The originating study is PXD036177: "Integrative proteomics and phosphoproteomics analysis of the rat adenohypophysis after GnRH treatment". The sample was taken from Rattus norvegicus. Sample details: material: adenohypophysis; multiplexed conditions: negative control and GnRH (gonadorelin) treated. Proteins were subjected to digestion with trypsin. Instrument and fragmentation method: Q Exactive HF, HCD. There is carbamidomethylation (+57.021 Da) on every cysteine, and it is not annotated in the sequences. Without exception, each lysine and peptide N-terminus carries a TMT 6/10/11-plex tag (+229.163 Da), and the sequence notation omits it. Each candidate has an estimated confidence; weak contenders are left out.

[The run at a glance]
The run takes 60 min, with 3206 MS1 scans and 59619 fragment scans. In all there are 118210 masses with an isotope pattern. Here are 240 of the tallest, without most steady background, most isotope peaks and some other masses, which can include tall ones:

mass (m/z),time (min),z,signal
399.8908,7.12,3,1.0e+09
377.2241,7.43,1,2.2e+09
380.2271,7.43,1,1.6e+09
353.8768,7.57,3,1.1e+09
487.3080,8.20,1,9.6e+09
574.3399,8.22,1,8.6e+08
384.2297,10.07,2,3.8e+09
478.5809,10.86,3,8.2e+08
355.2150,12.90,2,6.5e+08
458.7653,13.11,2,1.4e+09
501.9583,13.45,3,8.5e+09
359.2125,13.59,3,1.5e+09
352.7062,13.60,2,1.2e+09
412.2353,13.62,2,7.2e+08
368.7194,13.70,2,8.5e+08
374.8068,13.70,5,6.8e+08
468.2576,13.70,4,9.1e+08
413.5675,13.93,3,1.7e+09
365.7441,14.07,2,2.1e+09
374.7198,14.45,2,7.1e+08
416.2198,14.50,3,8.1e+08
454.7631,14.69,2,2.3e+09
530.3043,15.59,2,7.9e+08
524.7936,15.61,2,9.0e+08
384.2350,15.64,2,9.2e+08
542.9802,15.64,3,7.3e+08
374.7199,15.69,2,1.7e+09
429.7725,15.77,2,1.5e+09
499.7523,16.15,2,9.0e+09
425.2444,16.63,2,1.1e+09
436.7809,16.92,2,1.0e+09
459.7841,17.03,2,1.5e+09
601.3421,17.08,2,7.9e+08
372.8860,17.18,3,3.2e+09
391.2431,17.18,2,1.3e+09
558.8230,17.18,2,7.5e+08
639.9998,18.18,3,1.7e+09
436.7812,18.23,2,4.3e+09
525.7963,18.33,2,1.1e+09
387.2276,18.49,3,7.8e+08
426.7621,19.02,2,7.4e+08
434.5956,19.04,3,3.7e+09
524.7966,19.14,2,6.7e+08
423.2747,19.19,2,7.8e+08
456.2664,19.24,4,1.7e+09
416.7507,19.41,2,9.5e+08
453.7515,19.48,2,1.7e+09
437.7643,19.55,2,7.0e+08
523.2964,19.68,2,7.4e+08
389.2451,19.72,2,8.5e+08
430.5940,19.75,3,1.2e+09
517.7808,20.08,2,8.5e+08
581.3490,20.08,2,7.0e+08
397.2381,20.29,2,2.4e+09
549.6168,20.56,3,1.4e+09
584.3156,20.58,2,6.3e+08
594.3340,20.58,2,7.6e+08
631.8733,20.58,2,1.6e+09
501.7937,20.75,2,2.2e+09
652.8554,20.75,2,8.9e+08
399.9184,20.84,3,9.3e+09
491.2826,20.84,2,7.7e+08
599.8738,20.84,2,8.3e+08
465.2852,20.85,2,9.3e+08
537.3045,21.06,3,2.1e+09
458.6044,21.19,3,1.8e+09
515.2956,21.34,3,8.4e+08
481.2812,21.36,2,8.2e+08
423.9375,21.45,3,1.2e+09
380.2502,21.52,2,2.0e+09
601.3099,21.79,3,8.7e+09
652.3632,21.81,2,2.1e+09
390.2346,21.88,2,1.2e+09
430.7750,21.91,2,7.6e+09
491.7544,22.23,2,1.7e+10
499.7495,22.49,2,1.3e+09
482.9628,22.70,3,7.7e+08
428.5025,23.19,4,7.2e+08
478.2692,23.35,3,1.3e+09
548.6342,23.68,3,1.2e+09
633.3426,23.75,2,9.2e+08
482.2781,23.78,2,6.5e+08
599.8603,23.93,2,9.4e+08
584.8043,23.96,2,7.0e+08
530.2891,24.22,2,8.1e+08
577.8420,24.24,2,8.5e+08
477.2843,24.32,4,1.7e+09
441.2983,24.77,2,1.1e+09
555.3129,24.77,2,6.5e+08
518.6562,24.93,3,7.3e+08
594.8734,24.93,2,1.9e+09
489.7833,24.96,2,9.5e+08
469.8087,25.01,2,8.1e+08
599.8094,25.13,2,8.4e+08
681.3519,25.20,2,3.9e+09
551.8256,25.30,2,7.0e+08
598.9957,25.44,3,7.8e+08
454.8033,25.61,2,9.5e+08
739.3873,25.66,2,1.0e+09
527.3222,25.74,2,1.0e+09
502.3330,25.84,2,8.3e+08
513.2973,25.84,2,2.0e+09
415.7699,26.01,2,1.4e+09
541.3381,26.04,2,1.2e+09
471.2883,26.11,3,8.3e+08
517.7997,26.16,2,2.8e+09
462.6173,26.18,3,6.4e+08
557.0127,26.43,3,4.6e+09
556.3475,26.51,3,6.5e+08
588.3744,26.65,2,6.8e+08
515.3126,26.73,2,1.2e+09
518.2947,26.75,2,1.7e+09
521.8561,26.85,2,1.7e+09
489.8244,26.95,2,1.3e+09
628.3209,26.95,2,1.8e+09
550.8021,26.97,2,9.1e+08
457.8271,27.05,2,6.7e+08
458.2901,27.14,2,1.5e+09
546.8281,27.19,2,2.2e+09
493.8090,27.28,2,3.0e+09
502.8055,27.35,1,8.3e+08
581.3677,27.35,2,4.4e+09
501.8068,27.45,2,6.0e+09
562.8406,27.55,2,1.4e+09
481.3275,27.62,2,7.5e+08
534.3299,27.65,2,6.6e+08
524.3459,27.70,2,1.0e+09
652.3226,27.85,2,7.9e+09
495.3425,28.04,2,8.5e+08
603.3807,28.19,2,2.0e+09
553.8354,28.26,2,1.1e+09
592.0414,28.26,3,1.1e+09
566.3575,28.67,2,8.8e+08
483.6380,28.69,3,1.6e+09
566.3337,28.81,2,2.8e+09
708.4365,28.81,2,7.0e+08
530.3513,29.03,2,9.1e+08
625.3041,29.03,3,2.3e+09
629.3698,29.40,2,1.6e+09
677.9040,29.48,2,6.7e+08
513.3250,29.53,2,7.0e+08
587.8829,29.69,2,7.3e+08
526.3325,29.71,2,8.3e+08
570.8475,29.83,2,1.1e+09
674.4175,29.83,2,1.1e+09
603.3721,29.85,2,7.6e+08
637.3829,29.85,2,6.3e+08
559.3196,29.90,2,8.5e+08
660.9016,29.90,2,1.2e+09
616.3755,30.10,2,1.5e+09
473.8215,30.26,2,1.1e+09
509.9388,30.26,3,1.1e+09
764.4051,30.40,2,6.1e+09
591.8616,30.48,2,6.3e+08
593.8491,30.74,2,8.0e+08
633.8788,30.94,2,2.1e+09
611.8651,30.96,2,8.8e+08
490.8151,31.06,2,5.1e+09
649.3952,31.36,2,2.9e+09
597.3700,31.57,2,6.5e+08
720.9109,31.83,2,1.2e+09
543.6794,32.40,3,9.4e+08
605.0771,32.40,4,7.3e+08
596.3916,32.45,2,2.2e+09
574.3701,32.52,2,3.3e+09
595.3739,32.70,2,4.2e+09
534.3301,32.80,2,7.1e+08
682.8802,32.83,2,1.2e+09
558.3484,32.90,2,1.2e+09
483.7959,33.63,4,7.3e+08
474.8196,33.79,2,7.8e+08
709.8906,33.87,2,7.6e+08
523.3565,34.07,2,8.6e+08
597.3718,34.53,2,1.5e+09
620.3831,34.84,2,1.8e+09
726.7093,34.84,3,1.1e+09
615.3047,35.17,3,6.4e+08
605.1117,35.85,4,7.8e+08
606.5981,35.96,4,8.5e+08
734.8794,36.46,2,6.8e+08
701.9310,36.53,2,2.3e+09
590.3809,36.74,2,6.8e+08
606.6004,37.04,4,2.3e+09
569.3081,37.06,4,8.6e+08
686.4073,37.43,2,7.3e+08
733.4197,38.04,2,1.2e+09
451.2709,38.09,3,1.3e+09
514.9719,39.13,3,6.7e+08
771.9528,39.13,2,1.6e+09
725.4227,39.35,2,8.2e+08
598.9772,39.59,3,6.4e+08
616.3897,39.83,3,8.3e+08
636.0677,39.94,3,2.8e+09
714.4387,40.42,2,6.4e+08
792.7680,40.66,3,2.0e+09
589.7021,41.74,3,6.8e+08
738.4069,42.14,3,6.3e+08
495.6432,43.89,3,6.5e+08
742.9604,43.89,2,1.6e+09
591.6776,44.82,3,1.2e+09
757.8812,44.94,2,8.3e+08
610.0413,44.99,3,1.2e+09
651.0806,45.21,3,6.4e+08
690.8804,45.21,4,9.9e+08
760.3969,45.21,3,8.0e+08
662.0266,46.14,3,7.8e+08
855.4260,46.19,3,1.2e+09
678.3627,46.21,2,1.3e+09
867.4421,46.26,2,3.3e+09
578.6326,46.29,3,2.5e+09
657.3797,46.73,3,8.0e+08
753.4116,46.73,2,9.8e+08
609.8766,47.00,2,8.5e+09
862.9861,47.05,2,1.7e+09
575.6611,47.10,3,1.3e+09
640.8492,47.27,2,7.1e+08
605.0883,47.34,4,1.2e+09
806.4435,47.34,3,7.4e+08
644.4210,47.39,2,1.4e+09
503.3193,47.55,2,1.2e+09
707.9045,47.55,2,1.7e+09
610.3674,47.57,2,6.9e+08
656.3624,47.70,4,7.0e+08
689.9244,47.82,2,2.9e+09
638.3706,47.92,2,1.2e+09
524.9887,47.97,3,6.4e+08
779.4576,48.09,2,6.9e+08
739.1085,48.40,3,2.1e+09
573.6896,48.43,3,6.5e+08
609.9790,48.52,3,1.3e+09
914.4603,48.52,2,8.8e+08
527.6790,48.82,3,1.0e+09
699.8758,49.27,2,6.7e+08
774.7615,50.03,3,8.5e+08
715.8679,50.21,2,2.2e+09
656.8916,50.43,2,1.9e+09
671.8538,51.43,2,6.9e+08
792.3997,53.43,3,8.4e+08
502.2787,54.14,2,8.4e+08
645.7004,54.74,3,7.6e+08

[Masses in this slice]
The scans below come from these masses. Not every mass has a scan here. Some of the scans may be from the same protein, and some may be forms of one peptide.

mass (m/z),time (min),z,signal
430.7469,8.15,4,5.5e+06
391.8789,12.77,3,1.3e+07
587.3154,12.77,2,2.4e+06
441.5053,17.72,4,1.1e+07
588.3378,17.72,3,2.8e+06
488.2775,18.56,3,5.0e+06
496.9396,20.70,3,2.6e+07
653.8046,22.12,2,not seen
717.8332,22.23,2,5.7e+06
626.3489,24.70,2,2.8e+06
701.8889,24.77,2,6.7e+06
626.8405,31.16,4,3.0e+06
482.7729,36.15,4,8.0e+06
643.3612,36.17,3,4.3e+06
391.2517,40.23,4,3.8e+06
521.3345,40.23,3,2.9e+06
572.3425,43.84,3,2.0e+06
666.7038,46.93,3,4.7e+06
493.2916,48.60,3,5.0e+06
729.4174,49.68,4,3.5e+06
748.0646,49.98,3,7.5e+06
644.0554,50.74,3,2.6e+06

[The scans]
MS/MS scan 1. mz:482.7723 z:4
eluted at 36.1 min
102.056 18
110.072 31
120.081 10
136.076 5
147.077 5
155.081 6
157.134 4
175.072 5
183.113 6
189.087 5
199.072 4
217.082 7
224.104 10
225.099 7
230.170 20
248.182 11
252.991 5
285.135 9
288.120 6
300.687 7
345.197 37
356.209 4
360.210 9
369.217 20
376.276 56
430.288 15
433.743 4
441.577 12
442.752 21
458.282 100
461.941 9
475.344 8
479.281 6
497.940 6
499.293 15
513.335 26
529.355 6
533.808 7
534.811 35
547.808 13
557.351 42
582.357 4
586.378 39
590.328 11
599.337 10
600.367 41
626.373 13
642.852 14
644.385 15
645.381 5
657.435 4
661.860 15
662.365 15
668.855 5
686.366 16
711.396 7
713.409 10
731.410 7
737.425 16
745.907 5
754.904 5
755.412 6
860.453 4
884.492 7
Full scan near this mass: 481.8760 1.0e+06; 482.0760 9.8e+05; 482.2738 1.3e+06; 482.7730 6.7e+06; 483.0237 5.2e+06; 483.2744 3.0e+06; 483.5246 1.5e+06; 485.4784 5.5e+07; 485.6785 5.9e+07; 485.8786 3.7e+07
Proposed sequence: DLVSSEALFHSHK (99%)
Protein: Spectrin alpha chain, erythrocytic 1 (Spta1, D4A678)
Explained peaks: [(102.06, "imm E"), (110.07, "imm H"), (120.08, "imm F"), (147.08, "int(SS-28)"), (175.07, "int(SS)"), (189.09, "int(SE-28)"), (199.07, "int(SE-18)"), (217.08, "int(SE)"), (225.10, "int(HS)"), (230.17, "cleaved tag"), (285.14, "int(FH)"), (288.12, "int(SEA)"), (300.69, "y3(2+)"), (345.20, "b1"), (360.21, "y4-18(2+)"), (369.22, "y4(2+)"), (376.28, "y1"), (430.29, "a2"), (433.74, "y5-18(2+)"), (442.75, "y5(2+)"), (458.28, "b2"), (499.29, "y6(2+)"), (513.34, "y2"), (529.36, "a3"), (534.81, "y7(2+)"), (557.35, "b3"), (582.36, "y3-18"), (590.33, "y8-18(2+)"), (599.34, "y8(2+)"), (600.37, "y3"), (626.37, "b4-18"), (642.85, "y9(2+)"), (644.39, "b4"), (686.37, "y10(2+)"), (713.41, "b5-18"), (731.41, "b5"), (737.43, "y4"), (860.45, "b6"), (884.49, "y5")]

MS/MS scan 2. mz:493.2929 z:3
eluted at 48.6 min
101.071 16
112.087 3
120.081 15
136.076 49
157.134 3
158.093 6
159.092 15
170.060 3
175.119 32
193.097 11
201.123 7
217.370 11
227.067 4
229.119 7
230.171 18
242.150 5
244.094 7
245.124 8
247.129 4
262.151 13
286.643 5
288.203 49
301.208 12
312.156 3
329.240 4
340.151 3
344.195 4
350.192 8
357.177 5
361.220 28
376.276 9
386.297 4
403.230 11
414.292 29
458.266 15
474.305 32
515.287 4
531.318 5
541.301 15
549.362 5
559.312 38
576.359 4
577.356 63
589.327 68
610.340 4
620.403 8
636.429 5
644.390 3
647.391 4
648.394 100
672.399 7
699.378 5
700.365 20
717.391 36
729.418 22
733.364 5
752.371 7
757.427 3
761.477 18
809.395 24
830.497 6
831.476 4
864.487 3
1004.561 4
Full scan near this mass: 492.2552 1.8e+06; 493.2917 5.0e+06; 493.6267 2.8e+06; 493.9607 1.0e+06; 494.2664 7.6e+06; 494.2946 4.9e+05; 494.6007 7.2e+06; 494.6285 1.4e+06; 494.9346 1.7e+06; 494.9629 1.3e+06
Proposed sequence: ALYALQDIVSR (99%)
Protein: Pericentriolar material 1 (Pcm1, A0A8I5ZUW5)
Explained peaks: [(101.07, "imm Q"), (112.09, "imm R-17"), (136.08, "imm Y"), (158.09, "y1-17"), (175.12, "y1"), (201.12, "int(DI-28)"), (229.12, "int(DI)"), (230.17, "cleaved tag"), (242.15, "int(LQ)"), (244.09, "int(QD)"), (245.12, "y2-17"), (262.15, "y2"), (301.21, "b1"), (344.20, "y3-17"), (350.19, "y6-18(2+)"), (357.18, "int(LQD)"), (361.22, "y3"), (386.30, "a2"), (414.29, "b2"), (474.31, "y4"), (549.36, "a3"), (577.36, "b3"), (589.33, "y5"), (620.40, "a4"), (648.39, "b4"), (699.38, "y6-18"), (700.37, "y6-17"), (717.39, "y6"), (761.48, "b5"), (1004.56, "b7")]
Probable co-eluting peptide: PMTLGYWDIR, charge 3, m/z 494.27; its peaks: y2 288.20, y3 403.23, b2 458.27, b3 559.31, b4 672.40, b5 729.42, y5 752.37, y6 809.40

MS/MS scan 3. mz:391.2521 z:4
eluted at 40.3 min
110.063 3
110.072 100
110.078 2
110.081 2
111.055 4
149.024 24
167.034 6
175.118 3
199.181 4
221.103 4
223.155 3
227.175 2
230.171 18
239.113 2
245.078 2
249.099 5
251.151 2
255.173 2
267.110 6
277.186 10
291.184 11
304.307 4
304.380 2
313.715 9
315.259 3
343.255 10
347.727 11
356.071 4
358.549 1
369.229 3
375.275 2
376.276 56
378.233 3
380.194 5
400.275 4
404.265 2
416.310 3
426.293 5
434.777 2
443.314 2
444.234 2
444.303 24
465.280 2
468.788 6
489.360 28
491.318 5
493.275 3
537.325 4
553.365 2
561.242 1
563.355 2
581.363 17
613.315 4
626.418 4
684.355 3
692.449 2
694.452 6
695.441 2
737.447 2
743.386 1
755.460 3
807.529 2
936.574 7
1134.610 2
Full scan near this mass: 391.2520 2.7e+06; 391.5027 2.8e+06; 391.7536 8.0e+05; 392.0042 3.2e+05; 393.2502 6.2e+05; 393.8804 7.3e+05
Proposed sequence: LTHLIEHLK (99%)
Protein: Pericentriolar material 1 (Pcm1, A0A8I5ZUW5)
Explained peaks: [(110.07, "imm H"), (199.18, "int(LI-28)"), (221.10, "int(TH-18)"), (223.16, "int(HL-28)"), (227.18, "int(LI)"), (230.17, "cleaved tag"), (239.11, "int(TH)"), (249.10, "int(EH-18)"), (251.15, "int(HL)"), (267.11, "int(EH)"), (291.18, "b3(2+)"), (313.72, "y3(2+)"), (315.26, "a1"), (343.26, "b1"), (347.73, "b4(2+)"), (358.55, "b7(3+)"), (369.23, "y4-18(2+)"), (376.28, "y1"), (378.23, "y4(2+)"), (380.19, "int(IEH)"), (404.27, "b5(2+)"), (416.31, "a2"), (426.29, "b2-18"), (434.78, "y5(2+)"), (444.30, "b2"), (465.28, "int(THLI)"), (468.79, "b6(2+)"), (489.36, "y2"), (491.32, "y6(2+)"), (493.28, "int(HLIE)"), (537.33, "b7(2+)"), (553.37, "a3"), (563.36, "b3-18"), (581.36, "b3"), (626.42, "y3"), (694.45, "b4"), (737.45, "y4-18"), (755.46, "y4"), (807.53, "b5"), (936.57, "b6")]

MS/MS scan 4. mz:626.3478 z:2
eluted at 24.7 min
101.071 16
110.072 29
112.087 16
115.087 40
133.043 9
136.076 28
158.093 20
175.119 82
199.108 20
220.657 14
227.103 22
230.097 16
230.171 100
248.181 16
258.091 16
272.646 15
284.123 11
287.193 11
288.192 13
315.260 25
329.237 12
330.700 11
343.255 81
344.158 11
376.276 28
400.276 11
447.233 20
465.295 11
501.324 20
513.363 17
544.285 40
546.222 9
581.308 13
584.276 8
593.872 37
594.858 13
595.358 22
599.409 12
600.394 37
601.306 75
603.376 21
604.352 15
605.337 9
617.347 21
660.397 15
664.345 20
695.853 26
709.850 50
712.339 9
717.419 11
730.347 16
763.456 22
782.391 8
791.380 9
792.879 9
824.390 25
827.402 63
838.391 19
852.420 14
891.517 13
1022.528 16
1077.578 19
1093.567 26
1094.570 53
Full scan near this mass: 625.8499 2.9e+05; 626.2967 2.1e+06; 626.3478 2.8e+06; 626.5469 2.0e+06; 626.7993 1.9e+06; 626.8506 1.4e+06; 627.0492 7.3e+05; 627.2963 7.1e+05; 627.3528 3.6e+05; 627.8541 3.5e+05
Proposed sequence: GLTVYQGER (99%)
Protein: Hephaestin (Heph, Q920H8)
Explained peaks: [(101.07, "imm Q"), (112.09, "imm R-17"), (136.08, "imm Y"), (158.09, "y1-17"), (175.12, "y1"), (230.17, "cleaved tag"), (287.19, "b1"), (344.16, "y3-17"), (400.28, "b2"), (501.32, "b3"), (600.39, "b4"), (617.35, "precursor-18(2+)"), (763.46, "b5"), (852.42, "y7"), (891.52, "b6"), (1077.58, "b8")]
Probable co-eluting peptide: LPYGGQCRPCPCPEGPGSQR, charge 4, m/z 626.30; its peaks: y4 447.23, y5 544.29, y6 601.31, b4 660.40, b5 717.42, y7 730.35, y8 827.40

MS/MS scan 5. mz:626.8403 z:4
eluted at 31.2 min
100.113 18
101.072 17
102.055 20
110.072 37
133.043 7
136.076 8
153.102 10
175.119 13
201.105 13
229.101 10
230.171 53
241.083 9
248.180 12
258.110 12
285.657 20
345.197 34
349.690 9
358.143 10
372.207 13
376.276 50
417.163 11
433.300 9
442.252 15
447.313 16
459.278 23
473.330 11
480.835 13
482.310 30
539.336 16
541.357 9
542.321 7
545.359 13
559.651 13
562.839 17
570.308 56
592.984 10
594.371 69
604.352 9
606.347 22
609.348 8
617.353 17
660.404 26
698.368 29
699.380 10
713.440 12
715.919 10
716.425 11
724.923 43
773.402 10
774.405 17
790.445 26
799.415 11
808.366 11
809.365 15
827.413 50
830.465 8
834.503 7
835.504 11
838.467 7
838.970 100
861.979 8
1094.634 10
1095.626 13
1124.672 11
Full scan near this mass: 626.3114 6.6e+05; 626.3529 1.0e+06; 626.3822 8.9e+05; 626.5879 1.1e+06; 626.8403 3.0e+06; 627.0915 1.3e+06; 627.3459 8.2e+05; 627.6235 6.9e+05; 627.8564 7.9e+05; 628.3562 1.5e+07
Proposed sequence: DPQQEPMEETENLKK selected as M+1 (99%)
Protein: Pericentriolar material 1 (Pcm1, A0A8I5ZUW5)
Explained peaks: [(101.07, "imm Q"), (102.06, "imm E"), (201.11, "int(PM-28)"), (229.10, "int(PM)"), (230.17, "cleaved tag"), (258.11, "int(QE)"), (345.20, "b1"), (358.14, "int(EPM)"), (376.28, "y1"), (442.25, "b2"), (480.84, "y4(2+)"), (542.32, "a3"), (545.36, "y5(2+)"), (559.65, "y10(3+)"), (570.31, "b3"), (660.40, "y7(2+)"), (698.37, "b4"), (715.92, "y8-18(2+)"), (716.43, "y8-18(2+) isotope"), (724.92, "y8(2+)"), (790.45, "y9(2+)"), (799.42, "a5"), (827.41, "b5"), (830.47, "y10-17(2+)"), (838.97, "y10(2+)")]

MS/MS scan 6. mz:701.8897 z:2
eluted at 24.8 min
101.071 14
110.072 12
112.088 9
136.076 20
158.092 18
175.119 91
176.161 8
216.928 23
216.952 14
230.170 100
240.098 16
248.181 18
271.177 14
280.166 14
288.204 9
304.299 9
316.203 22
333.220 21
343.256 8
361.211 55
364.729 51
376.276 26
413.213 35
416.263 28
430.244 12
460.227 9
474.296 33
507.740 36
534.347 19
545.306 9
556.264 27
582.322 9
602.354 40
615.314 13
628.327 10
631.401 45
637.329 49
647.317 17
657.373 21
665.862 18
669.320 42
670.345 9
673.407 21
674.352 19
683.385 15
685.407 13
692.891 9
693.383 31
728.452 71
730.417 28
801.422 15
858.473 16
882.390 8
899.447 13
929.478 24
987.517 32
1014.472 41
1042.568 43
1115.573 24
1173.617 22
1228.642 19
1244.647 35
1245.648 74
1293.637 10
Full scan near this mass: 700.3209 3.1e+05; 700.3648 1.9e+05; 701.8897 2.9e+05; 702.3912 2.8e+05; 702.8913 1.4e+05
Proposed sequence: MLQQQEQLR (99%)
Protein: Pericentriolar material 1 (Pcm1, A0A8I5ZUW5)
Explained peaks: [(101.07, "imm Q"), (112.09, "imm R-17"), (158.09, "y1-17"), (175.12, "y1"), (230.17, "cleaved tag"), (271.18, "y2-17"), (288.20, "y2"), (333.22, "a1"), (361.21, "b1"), (416.26, "y3"), (474.30, "b2"), (545.31, "y4"), (602.35, "b3"), (692.89, "precursor-18(2+)"), (693.38, "precursor-17(2+)"), (730.42, "b4"), (801.42, "y6"), (858.47, "b5"), (929.48, "y7"), (987.52, "b6"), (1042.57, "y8"), (1115.57, "b7")]

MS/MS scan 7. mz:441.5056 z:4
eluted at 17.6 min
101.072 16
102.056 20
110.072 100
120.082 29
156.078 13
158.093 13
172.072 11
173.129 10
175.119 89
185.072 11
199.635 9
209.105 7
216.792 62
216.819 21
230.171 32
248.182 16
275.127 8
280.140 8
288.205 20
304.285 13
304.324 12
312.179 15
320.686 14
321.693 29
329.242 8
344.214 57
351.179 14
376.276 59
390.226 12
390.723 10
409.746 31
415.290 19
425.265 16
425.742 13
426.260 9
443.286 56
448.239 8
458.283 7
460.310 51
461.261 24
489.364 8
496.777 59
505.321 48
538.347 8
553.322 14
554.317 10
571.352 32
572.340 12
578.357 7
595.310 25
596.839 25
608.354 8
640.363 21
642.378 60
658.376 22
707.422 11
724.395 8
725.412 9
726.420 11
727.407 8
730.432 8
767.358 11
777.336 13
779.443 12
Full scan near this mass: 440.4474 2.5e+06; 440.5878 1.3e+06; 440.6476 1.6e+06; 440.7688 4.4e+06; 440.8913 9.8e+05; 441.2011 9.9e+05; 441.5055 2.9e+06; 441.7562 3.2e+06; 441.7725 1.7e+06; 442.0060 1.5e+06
Proposed sequence: NVQSLAAAHHEK (99%)
Protein: Spectrin alpha chain, erythrocytic 1 (Spta1, D4A678)
Explained peaks: [(101.07, "imm Q"), (102.06, "imm E"), (110.07, "imm H"), (209.11, "int(AH)"), (230.17, "cleaved tag"), (275.13, "int(HH)"), (280.14, "int(AAH)"), (321.69, "y3(2+)"), (344.21, "b1"), (351.18, "int(AAAH)"), (376.28, "y1"), (390.23, "y4(2+)"), (415.29, "a2"), (425.27, "b2-18"), (425.74, "y5(2+)"), (426.26, "b2-17"), (443.29, "b2"), (461.26, "y6(2+)"), (496.78, "y7(2+)"), (505.32, "y2"), (553.32, "y8(2+)"), (554.32, "b3-17"), (596.84, "y9(2+)"), (640.36, "b4-18"), (642.38, "y3"), (658.38, "b4"), (779.44, "y4")]

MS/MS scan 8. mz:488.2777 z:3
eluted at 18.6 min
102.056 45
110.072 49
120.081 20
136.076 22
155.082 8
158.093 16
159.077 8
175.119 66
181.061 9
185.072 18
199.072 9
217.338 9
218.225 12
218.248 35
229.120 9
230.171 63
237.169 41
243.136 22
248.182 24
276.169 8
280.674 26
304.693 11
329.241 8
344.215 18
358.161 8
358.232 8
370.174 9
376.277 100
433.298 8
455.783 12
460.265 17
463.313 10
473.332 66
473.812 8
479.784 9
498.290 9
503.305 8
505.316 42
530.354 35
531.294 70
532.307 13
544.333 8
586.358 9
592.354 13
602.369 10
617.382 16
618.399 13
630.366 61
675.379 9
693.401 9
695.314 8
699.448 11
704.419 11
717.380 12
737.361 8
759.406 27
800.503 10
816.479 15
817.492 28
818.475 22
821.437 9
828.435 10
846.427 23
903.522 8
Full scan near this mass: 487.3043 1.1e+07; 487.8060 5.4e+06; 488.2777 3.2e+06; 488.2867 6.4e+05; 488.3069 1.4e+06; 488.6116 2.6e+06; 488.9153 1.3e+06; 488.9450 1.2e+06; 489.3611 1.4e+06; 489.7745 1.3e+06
Proposed sequence: ETAVESSGPK (99%)
Protein: Spectrin alpha chain, erythrocytic 1 (Spta1, D4A678)
Explained peaks: [(102.06, "imm E"), (230.17, "cleaved tag"), (237.17, "y2(2+)"), (376.28, "y1"), (460.27, "b2"), (473.33, "y2"), (503.31, "a3"), (530.35, "y3"), (531.29, "b3"), (602.37, "a4"), (617.38, "y4"), (630.37, "b4"), (704.42, "y5"), (759.41, "b5"), (828.44, "b6-18"), (846.43, "b6")]

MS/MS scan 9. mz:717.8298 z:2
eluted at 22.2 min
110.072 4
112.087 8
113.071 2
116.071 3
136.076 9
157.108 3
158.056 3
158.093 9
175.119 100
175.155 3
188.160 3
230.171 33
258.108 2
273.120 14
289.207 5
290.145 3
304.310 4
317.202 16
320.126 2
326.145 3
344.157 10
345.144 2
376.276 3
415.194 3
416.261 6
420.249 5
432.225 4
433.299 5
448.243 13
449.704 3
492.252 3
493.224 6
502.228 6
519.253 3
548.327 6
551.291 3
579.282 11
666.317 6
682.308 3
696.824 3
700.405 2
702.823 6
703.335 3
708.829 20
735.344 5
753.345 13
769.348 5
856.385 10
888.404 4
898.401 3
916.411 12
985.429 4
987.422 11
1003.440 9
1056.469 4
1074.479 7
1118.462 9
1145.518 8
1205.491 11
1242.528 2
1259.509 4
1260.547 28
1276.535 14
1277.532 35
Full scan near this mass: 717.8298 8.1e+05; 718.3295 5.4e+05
Proposed sequence: SMMSSYSAADR (99%)
Protein: Protein SON (Son, F1MAQ7)
Explained peaks: [(112.09, "imm R-17"), (136.08, "imm Y"), (157.11, "y1-18"), (158.09, "y1-17"), (175.12, "y1"), (230.17, "cleaved tag"), (258.11, "int(AAD)"), (273.12, "y2-17"), (289.21, "a1"), (290.15, "y2"), (317.20, "b1"), (344.16, "y3-17"), (415.19, "y4-17"), (420.25, "a2"), (432.23, "y4"), (448.24, "b2"), (502.23, "y5-17"), (519.25, "y5"), (551.29, "a3"), (579.28, "b3"), (666.32, "b4"), (708.83, "precursor-18(2+)"), (735.34, "b5-18"), (753.35, "b5"), (769.35, "y7"), (856.39, "y8"), (898.40, "b6-18"), (916.41, "b6"), (985.43, "b7-18"), (987.42, "y9"), (1003.44, "b7"), (1056.47, "b8-18"), (1074.48, "b8"), (1118.46, "y10"), (1145.52, "b9"), (1242.53, "b10-18"), (1260.55, "b10")]

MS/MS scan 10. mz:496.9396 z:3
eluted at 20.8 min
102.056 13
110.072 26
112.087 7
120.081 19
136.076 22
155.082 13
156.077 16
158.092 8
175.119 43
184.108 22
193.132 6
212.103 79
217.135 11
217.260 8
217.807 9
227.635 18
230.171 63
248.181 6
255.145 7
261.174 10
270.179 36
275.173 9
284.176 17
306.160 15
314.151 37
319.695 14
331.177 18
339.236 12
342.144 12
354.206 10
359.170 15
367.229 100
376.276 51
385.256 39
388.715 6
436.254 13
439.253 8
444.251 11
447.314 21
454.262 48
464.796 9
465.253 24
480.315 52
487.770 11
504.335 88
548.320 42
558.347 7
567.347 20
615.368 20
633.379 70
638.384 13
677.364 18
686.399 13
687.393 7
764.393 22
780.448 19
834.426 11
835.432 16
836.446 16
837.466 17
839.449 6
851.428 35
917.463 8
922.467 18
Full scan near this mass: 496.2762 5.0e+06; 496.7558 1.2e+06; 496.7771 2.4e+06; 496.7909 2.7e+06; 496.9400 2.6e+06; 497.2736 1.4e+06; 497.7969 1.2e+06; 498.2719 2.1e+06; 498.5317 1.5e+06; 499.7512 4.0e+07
Proposed sequence: HSLASSEYPIR (99%)
Protein: Galactokinase (Galk1, A0A8I6ARU6)
Explained peaks: [(102.06, "imm E"), (110.07, "imm H"), (112.09, "imm R-17"), (136.08, "imm Y"), (158.09, "y1-17"), (175.12, "y1"), (193.13, "y3(2+)"), (227.64, "b2(2+)"), (230.17, "cleaved tag"), (275.17, "b3-18(2+)"), (284.18, "b3(2+)"), (319.70, "b4(2+)"), (339.24, "a1"), (354.21, "b5-18(2+)"), (367.23, "b1"), (385.26, "y3"), (436.25, "b2-18"), (454.26, "b2"), (548.32, "y4"), (567.35, "b3"), (638.38, "b4"), (677.36, "y5"), (764.39, "y6"), (851.43, "y7"), (922.47, "y8")]

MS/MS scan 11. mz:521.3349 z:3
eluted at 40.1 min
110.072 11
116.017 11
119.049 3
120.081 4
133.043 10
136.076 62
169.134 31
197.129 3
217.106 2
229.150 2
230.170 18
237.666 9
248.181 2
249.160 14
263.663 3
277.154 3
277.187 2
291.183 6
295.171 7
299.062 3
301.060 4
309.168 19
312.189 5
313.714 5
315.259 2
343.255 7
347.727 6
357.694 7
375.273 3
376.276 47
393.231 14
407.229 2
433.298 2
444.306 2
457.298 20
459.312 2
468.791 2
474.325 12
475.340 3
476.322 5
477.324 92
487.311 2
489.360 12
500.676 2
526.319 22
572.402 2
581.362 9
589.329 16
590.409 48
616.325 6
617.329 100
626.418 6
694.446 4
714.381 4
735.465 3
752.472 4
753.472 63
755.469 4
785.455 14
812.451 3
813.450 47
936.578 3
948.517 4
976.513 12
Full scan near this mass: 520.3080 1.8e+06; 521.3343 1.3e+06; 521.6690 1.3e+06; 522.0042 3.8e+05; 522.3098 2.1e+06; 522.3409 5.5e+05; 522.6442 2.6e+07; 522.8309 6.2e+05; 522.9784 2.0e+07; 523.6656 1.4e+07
The same neutral mass as scan 3, at another charge and at about the same time. The peaks in common include scan 3's b4(2+), b6, b6(2+), y1, y2, y3, y3(2+) and y4.
Proposed sequence: LTHLIEHLK (90%)
Protein: Pericentriolar material 1 (Pcm1, A0A8I5ZUW5)
Explained peaks: [(110.07, "imm H"), (230.17, "cleaved tag"), (291.18, "b3(2+)"), (313.71, "y3(2+)"), (315.26, "a1"), (343.26, "b1"), (347.73, "b4(2+)"), (376.28, "y1"), (444.31, "b2"), (468.79, "b6(2+)"), (489.36, "y2"), (581.36, "b3"), (626.42, "y3"), (694.45, "b4"), (755.47, "y4"), (936.58, "b6")]

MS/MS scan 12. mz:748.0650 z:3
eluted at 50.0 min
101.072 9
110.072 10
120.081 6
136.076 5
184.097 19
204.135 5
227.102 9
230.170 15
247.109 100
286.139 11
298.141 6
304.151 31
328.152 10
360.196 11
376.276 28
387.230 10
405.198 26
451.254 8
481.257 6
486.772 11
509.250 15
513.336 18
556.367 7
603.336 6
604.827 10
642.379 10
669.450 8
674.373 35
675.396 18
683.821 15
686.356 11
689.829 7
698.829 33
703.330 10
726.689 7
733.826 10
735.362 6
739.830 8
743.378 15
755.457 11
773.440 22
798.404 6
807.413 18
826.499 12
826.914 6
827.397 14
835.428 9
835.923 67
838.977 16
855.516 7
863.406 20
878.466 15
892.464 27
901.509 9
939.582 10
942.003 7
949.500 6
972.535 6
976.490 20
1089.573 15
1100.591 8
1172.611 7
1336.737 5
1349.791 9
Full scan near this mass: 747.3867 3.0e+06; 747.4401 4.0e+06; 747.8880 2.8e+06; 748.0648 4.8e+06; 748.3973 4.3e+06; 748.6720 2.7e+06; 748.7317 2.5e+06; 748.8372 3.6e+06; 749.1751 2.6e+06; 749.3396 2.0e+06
Proposed sequence: VNLIGEHTDYNQGLVLPM (99%)
Protein: Galactokinase (Galk1, A0A8I6ARU6)
Explained peaks: [(101.07, "imm Q"), (110.07, "imm H"), (136.08, "imm Y"), (230.17, "cleaved tag"), (247.11, "y2"), (360.20, "y3"), (556.37, "b3"), (604.83, "b9(2+)"), (669.45, "b4"), (686.36, "b10(2+)"), (743.38, "b11(2+)"), (798.40, "b12-18(2+)"), (807.41, "b12(2+)"), (826.91, "b13-18(2+)"), (835.92, "b13(2+)"), (855.52, "b6"), (892.46, "b14(2+)"), (942.00, "b15(2+)")]

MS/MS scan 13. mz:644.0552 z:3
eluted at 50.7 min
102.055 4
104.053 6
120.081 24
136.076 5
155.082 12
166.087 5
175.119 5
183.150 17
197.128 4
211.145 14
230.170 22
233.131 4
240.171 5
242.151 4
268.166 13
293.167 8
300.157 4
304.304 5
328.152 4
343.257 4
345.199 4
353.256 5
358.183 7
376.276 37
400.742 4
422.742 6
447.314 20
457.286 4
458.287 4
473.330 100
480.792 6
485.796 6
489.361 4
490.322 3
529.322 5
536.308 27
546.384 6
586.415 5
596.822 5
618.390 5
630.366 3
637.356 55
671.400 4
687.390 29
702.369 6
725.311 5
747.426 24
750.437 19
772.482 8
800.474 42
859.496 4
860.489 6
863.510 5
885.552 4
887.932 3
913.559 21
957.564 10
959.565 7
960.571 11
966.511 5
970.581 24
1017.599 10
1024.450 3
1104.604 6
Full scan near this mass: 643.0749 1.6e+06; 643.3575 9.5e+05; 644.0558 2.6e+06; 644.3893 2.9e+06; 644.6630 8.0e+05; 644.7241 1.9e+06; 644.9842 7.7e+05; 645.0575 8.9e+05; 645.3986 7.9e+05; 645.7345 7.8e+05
Proposed sequence: DIATGLIGPLITCK (99%)
Protein: Hephaestin (Heph, Q920H8)
Explained peaks: [(155.08, "int(GP)"), (183.15, "int(PL-28)"), (211.15, "int(PL)"), (230.17, "cleaved tag"), (268.17, "int(IGP)"), (345.20, "b1"), (376.28, "y1"), (458.29, "b2"), (480.79, "y6(2+)"), (529.32, "b3"), (536.31, "y2"), (630.37, "b4"), (637.36, "y3"), (687.39, "b5"), (750.44, "y4"), (772.48, "a6"), (800.47, "b6"), (913.56, "b7"), (960.57, "y6"), (970.58, "b8"), (1017.60, "y7")]

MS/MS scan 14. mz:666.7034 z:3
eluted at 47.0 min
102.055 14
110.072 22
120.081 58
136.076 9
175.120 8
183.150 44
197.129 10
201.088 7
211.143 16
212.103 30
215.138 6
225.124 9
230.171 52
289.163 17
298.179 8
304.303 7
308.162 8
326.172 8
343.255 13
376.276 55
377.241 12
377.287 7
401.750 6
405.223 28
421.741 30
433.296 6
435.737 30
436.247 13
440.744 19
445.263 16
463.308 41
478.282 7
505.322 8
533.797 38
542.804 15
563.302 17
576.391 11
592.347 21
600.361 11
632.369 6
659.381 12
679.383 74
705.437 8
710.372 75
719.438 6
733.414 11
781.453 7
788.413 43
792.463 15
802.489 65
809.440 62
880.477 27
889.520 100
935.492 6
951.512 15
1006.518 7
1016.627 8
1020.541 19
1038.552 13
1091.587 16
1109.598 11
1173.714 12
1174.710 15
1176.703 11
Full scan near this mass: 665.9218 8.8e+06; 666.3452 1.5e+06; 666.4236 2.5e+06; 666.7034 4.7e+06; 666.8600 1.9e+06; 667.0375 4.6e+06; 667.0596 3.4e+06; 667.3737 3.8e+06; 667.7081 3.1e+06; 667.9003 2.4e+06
Proposed sequence: GFEFVAASAPISESK (99%)
Protein: Protein SON (Son, F1MAQ7)
Explained peaks: [(102.06, "imm E"), (120.08, "imm F"), (183.15, "int(PI-28)"), (211.14, "int(PI)"), (230.17, "cleaved tag"), (298.18, "int(PIS)"), (376.28, "y1"), (445.26, "y6(2+)"), (463.31, "y2"), (563.30, "b3"), (592.35, "y3"), (679.38, "y4"), (710.37, "b4"), (792.46, "y5"), (809.44, "b5"), (880.48, "b6"), (889.52, "y6"), (951.51, "b7"), (1020.54, "b8-18"), (1038.55, "b8")]

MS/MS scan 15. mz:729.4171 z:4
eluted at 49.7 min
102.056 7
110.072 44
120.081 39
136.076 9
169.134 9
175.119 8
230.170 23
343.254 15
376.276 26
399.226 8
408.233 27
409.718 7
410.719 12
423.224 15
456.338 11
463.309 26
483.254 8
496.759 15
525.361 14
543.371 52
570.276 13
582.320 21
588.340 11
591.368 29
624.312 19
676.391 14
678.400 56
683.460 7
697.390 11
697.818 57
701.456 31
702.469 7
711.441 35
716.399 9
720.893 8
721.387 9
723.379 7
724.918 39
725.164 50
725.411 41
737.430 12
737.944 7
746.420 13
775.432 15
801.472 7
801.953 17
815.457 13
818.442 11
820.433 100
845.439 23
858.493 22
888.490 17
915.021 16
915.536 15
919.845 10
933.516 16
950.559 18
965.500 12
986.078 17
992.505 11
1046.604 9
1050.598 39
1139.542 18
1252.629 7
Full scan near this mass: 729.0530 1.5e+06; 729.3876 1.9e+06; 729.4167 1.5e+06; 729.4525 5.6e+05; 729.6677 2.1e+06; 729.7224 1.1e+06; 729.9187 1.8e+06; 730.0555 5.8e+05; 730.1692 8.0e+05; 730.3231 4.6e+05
Proposed sequence: LSEITDLKDELLAAEHSQSK (95%)
Protein: Spectrin alpha chain, erythrocytic 1 (Spta1, D4A678)
Explained peaks: [(102.06, "imm E"), (110.07, "imm H"), (230.17, "cleaved tag"), (343.25, "b1"), (376.28, "y1"), (399.23, "y5-18(2+)"), (408.23, "y5(2+)"), (463.31, "y2"), (591.37, "y3"), (676.39, "y14(3+)"), (678.40, "y4"), (724.92, "precursor-18(4+)"), (725.16, "precursor-17(4+)"), (725.41, "precursor-17(4+) isotope"), (737.43, "b9(2+)"), (746.42, "b16(3+)"), (775.43, "b17(3+)"), (801.95, "b10(2+)"), (815.46, "y5"), (858.49, "b11(2+)"), (888.49, "b6"), (950.56, "b13(2+)"), (986.08, "b14(2+)"), (1050.60, "b15(2+)")]

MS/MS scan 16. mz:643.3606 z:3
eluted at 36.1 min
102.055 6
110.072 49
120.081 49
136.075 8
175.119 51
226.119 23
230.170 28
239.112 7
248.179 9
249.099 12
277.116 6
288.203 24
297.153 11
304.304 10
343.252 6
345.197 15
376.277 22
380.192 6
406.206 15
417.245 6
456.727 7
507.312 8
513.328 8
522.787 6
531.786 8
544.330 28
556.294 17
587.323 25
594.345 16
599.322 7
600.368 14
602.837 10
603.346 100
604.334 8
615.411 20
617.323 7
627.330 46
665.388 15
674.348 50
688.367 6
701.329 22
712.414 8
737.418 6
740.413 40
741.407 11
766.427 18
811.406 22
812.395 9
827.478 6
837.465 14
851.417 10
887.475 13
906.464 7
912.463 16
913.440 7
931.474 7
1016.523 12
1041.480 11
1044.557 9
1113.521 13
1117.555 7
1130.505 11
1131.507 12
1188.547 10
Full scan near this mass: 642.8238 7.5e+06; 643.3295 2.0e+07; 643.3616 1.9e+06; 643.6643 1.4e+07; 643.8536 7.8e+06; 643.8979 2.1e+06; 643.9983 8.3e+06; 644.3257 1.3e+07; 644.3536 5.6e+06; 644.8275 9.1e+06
Same neutral mass as scan 1, at another charge and at about the same time. The peaks in common include that scan's b1, y1, y2, y3 and y4.
Proposed sequence: DLVSSEALFHSHK (99%)
Protein: Spectrin alpha chain, erythrocytic 1 (Spta1, D4A678)
Explained peaks: [(102.06, "imm E"), (110.07, "imm H"), (120.08, "imm F"), (345.20, "b1"), (376.28, "y1"), (513.33, "y2"), (599.32, "y8(2+)"), (600.37, "y3"), (737.42, "y4"), (931.47, "b7"), (1044.56, "b8")]
Probable co-eluting peptide: DPNALFETHGAEEIR, charge 3, m/z 643.33; its peaks: y2 288.20, y5 617.32, b6 887.48, y9 1041.48, b8 1117.56, y10 1188.55

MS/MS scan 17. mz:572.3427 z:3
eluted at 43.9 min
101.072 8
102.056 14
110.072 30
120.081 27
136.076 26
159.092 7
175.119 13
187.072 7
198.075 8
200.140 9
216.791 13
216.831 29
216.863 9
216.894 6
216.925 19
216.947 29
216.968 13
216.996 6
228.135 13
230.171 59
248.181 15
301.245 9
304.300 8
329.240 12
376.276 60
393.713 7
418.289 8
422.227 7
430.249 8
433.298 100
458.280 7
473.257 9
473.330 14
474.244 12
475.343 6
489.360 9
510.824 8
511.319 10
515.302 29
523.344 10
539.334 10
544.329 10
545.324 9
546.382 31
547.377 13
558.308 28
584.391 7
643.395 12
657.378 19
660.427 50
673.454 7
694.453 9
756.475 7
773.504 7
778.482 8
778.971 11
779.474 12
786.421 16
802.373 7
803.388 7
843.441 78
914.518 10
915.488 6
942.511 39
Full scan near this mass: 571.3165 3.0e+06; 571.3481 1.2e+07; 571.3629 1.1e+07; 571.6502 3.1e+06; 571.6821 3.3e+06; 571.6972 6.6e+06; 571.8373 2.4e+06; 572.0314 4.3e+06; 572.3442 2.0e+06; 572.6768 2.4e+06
Proposed sequence: AEQVEGVINLGK (99%)
Protein: Spectrin alpha chain, erythrocytic 1 (Spta1, D4A678)
Explained peaks: [(101.07, "imm Q"), (102.06, "imm E"), (187.07, "int(EG)"), (200.14, "int(QV-28)"), (228.14, "int(QV)"), (230.17, "cleaved tag"), (376.28, "y1"), (430.25, "b2"), (433.30, "y2"), (546.38, "y3"), (558.31, "b3"), (643.40, "y10(2+)"), (657.38, "b4"), (660.43, "y4"), (756.48, "y5-17"), (773.50, "y5"), (786.42, "b5"), (843.44, "b6"), (914.52, "a7"), (942.51, "b7")]

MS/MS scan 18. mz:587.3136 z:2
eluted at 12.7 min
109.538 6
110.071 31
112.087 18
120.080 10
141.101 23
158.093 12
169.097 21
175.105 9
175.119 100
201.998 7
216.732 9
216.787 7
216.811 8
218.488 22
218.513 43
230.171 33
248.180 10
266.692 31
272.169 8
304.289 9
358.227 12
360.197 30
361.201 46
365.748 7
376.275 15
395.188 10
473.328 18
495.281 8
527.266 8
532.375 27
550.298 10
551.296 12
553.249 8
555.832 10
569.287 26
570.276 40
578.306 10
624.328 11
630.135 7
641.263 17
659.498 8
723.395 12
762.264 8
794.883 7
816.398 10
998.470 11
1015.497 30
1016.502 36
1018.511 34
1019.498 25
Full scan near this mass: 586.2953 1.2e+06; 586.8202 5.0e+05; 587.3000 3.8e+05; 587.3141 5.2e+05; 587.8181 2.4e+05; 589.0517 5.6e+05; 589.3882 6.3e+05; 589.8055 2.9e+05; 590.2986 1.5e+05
Proposed sequence: QHEVFER (95%)
Protein: Spectrin alpha chain, erythrocytic 1 (Spta1, D4A678)
Explained peaks: [(110.07, "imm H"), (112.09, "imm R-17"), (120.08, "imm F"), (158.09, "y1-17"), (175.12, "y1"), (230.17, "cleaved tag"), (358.23, "b1"), (495.28, "b2"), (550.30, "y4"), (578.31, "precursor-18(2+)"), (624.33, "b3"), (723.40, "b4"), (816.40, "y6")]

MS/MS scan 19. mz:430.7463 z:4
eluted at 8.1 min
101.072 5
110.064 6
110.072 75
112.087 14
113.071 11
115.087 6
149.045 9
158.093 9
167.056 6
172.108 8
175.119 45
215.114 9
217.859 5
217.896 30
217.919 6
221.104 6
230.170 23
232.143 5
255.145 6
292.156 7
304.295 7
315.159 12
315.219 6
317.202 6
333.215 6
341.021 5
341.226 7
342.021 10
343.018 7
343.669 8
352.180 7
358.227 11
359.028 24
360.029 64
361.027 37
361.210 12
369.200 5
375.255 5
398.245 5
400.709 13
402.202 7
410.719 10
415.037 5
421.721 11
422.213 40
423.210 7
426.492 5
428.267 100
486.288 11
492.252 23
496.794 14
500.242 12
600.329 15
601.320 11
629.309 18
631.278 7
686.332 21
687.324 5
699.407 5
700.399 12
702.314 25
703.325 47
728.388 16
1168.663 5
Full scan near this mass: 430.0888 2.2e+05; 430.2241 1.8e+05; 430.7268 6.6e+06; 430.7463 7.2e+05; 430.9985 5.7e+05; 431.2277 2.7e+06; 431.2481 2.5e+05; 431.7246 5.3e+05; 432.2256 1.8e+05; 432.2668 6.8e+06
Proposed sequence: QQNQHPEKPR (99%)
Protein: Pericentriolar material 1 (Pcm1, A0A8I5ZUW5)
Explained peaks: [(101.07, "imm Q"), (110.07, "imm H"), (112.09, "imm R-17"), (158.09, "y1-17"), (175.12, "y1"), (230.17, "cleaved tag"), (255.15, "y2-17"), (315.22, "y3(2+)"), (358.23, "b1"), (426.49, "precursor-17(4+)"), (428.27, "y5(2+)"), (486.29, "b2"), (496.79, "y6(2+)"), (600.33, "b3"), (700.40, "a4"), (728.39, "b4")]

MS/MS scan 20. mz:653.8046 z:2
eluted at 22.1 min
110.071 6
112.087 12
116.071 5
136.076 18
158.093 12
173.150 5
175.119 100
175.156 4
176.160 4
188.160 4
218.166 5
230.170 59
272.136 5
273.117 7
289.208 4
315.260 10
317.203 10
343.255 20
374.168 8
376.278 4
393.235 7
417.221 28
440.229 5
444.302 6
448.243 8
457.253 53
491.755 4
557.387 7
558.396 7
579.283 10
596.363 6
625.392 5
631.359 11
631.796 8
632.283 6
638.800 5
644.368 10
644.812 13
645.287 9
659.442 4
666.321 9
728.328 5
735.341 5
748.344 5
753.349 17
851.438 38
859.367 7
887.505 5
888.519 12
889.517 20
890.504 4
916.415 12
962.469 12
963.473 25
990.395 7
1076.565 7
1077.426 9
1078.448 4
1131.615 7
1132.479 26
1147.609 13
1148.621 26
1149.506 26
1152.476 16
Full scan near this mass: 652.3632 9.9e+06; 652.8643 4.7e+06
Proposed sequence: SMMSSYTDR (99%)
Protein: Protein SON (Son, F1MAQ7)
Explained peaks: [(112.09, "imm R-17"), (136.08, "imm Y"), (158.09, "y1-17"), (175.12, "y1"), (230.17, "cleaved tag"), (272.14, "y2-18"), (273.12, "y2-17"), (289.21, "a1"), (317.20, "b1"), (374.17, "y3-17"), (448.24, "b2"), (579.28, "b3"), (645.29, "precursor-17(2+)"), (666.32, "b4"), (728.33, "y6"), (735.34, "b5-18"), (753.35, "b5"), (859.37, "y7"), (916.42, "b6"), (990.40, "y8"), (1132.48, "b8")]

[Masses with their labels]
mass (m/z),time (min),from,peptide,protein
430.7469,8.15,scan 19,QQNQHPEKPR,Pcm1
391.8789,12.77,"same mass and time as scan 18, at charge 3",QHEVFER,Spta1
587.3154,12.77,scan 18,QHEVFER,Spta1
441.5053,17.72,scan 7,NVQSLAAAHHEK,Spta1
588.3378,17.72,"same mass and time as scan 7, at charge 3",NVQSLAAAHHEK,Spta1
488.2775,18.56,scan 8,ETAVESSGPK,Spta1
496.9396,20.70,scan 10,HSLASSEYPIR,Galk1
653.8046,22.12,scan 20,SMMSSYTDR,Son
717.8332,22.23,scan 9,SMMSSYSAADR,Son
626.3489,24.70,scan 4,GLTVYQGER,Heph
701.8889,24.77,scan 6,MLQQQEQLR,Pcm1
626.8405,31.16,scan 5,DPQQEPMEETENLKK selected as M+1,Pcm1
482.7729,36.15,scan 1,DLVSSEALFHSHK,Spta1
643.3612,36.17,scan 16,DLVSSEALFHSHK,Spta1
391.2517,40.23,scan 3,LTHLIEHLK,Pcm1
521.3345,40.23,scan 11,LTHLIEHLK,Pcm1
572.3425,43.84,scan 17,AEQVEGVINLGK,Spta1
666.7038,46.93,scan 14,GFEFVAASAPISESK,Son
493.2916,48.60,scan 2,ALYALQDIVSR,Pcm1
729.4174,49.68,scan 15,LSEITDLKDELLAAEHSQSK,Spta1
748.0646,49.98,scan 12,VNLIGEHTDYNQGLVLPM,Galk1
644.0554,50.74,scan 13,DIATGLIGPLITCK,Heph

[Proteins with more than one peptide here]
- Scans 1, 7, 8, 15, 16, 17 and 18: 6 peptides of Spectrin alpha chain, erythrocytic 1 (Spta1, D4A678). These scans cover residues 6-15, 293-305, 1222-1228, 1550-1561, 1695-1706 and 1981-2000 of its 2415 residues.
- Scans 2, 3, 5, 6, 11 and 19: 5 peptides of Pericentriolar material 1 (Pcm1, A0A8I5ZUW5). These scans cover residues 239-247, 366-380, 388-396, 1184-1193 and 1521-1531 of its 2128 residues.
- Scans 4 and 13: 2 peptides of Hephaestin (Heph, Q920H8). These scans cover residues 194-207 and 976-984 of its 1157 residues.
- Scans 9, 14 and 20: 3 peptides of Protein SON (Son, F1MAQ7). These scans cover residues 1089-1099, 1111-1119 and 1633-1647 of its 2446 residues.
- Scans 10 and 12: 2 peptides of Galactokinase (Galk1, A0A8I6ARU6). These scans cover residues 38-55 and 229-239 of its 441 residues.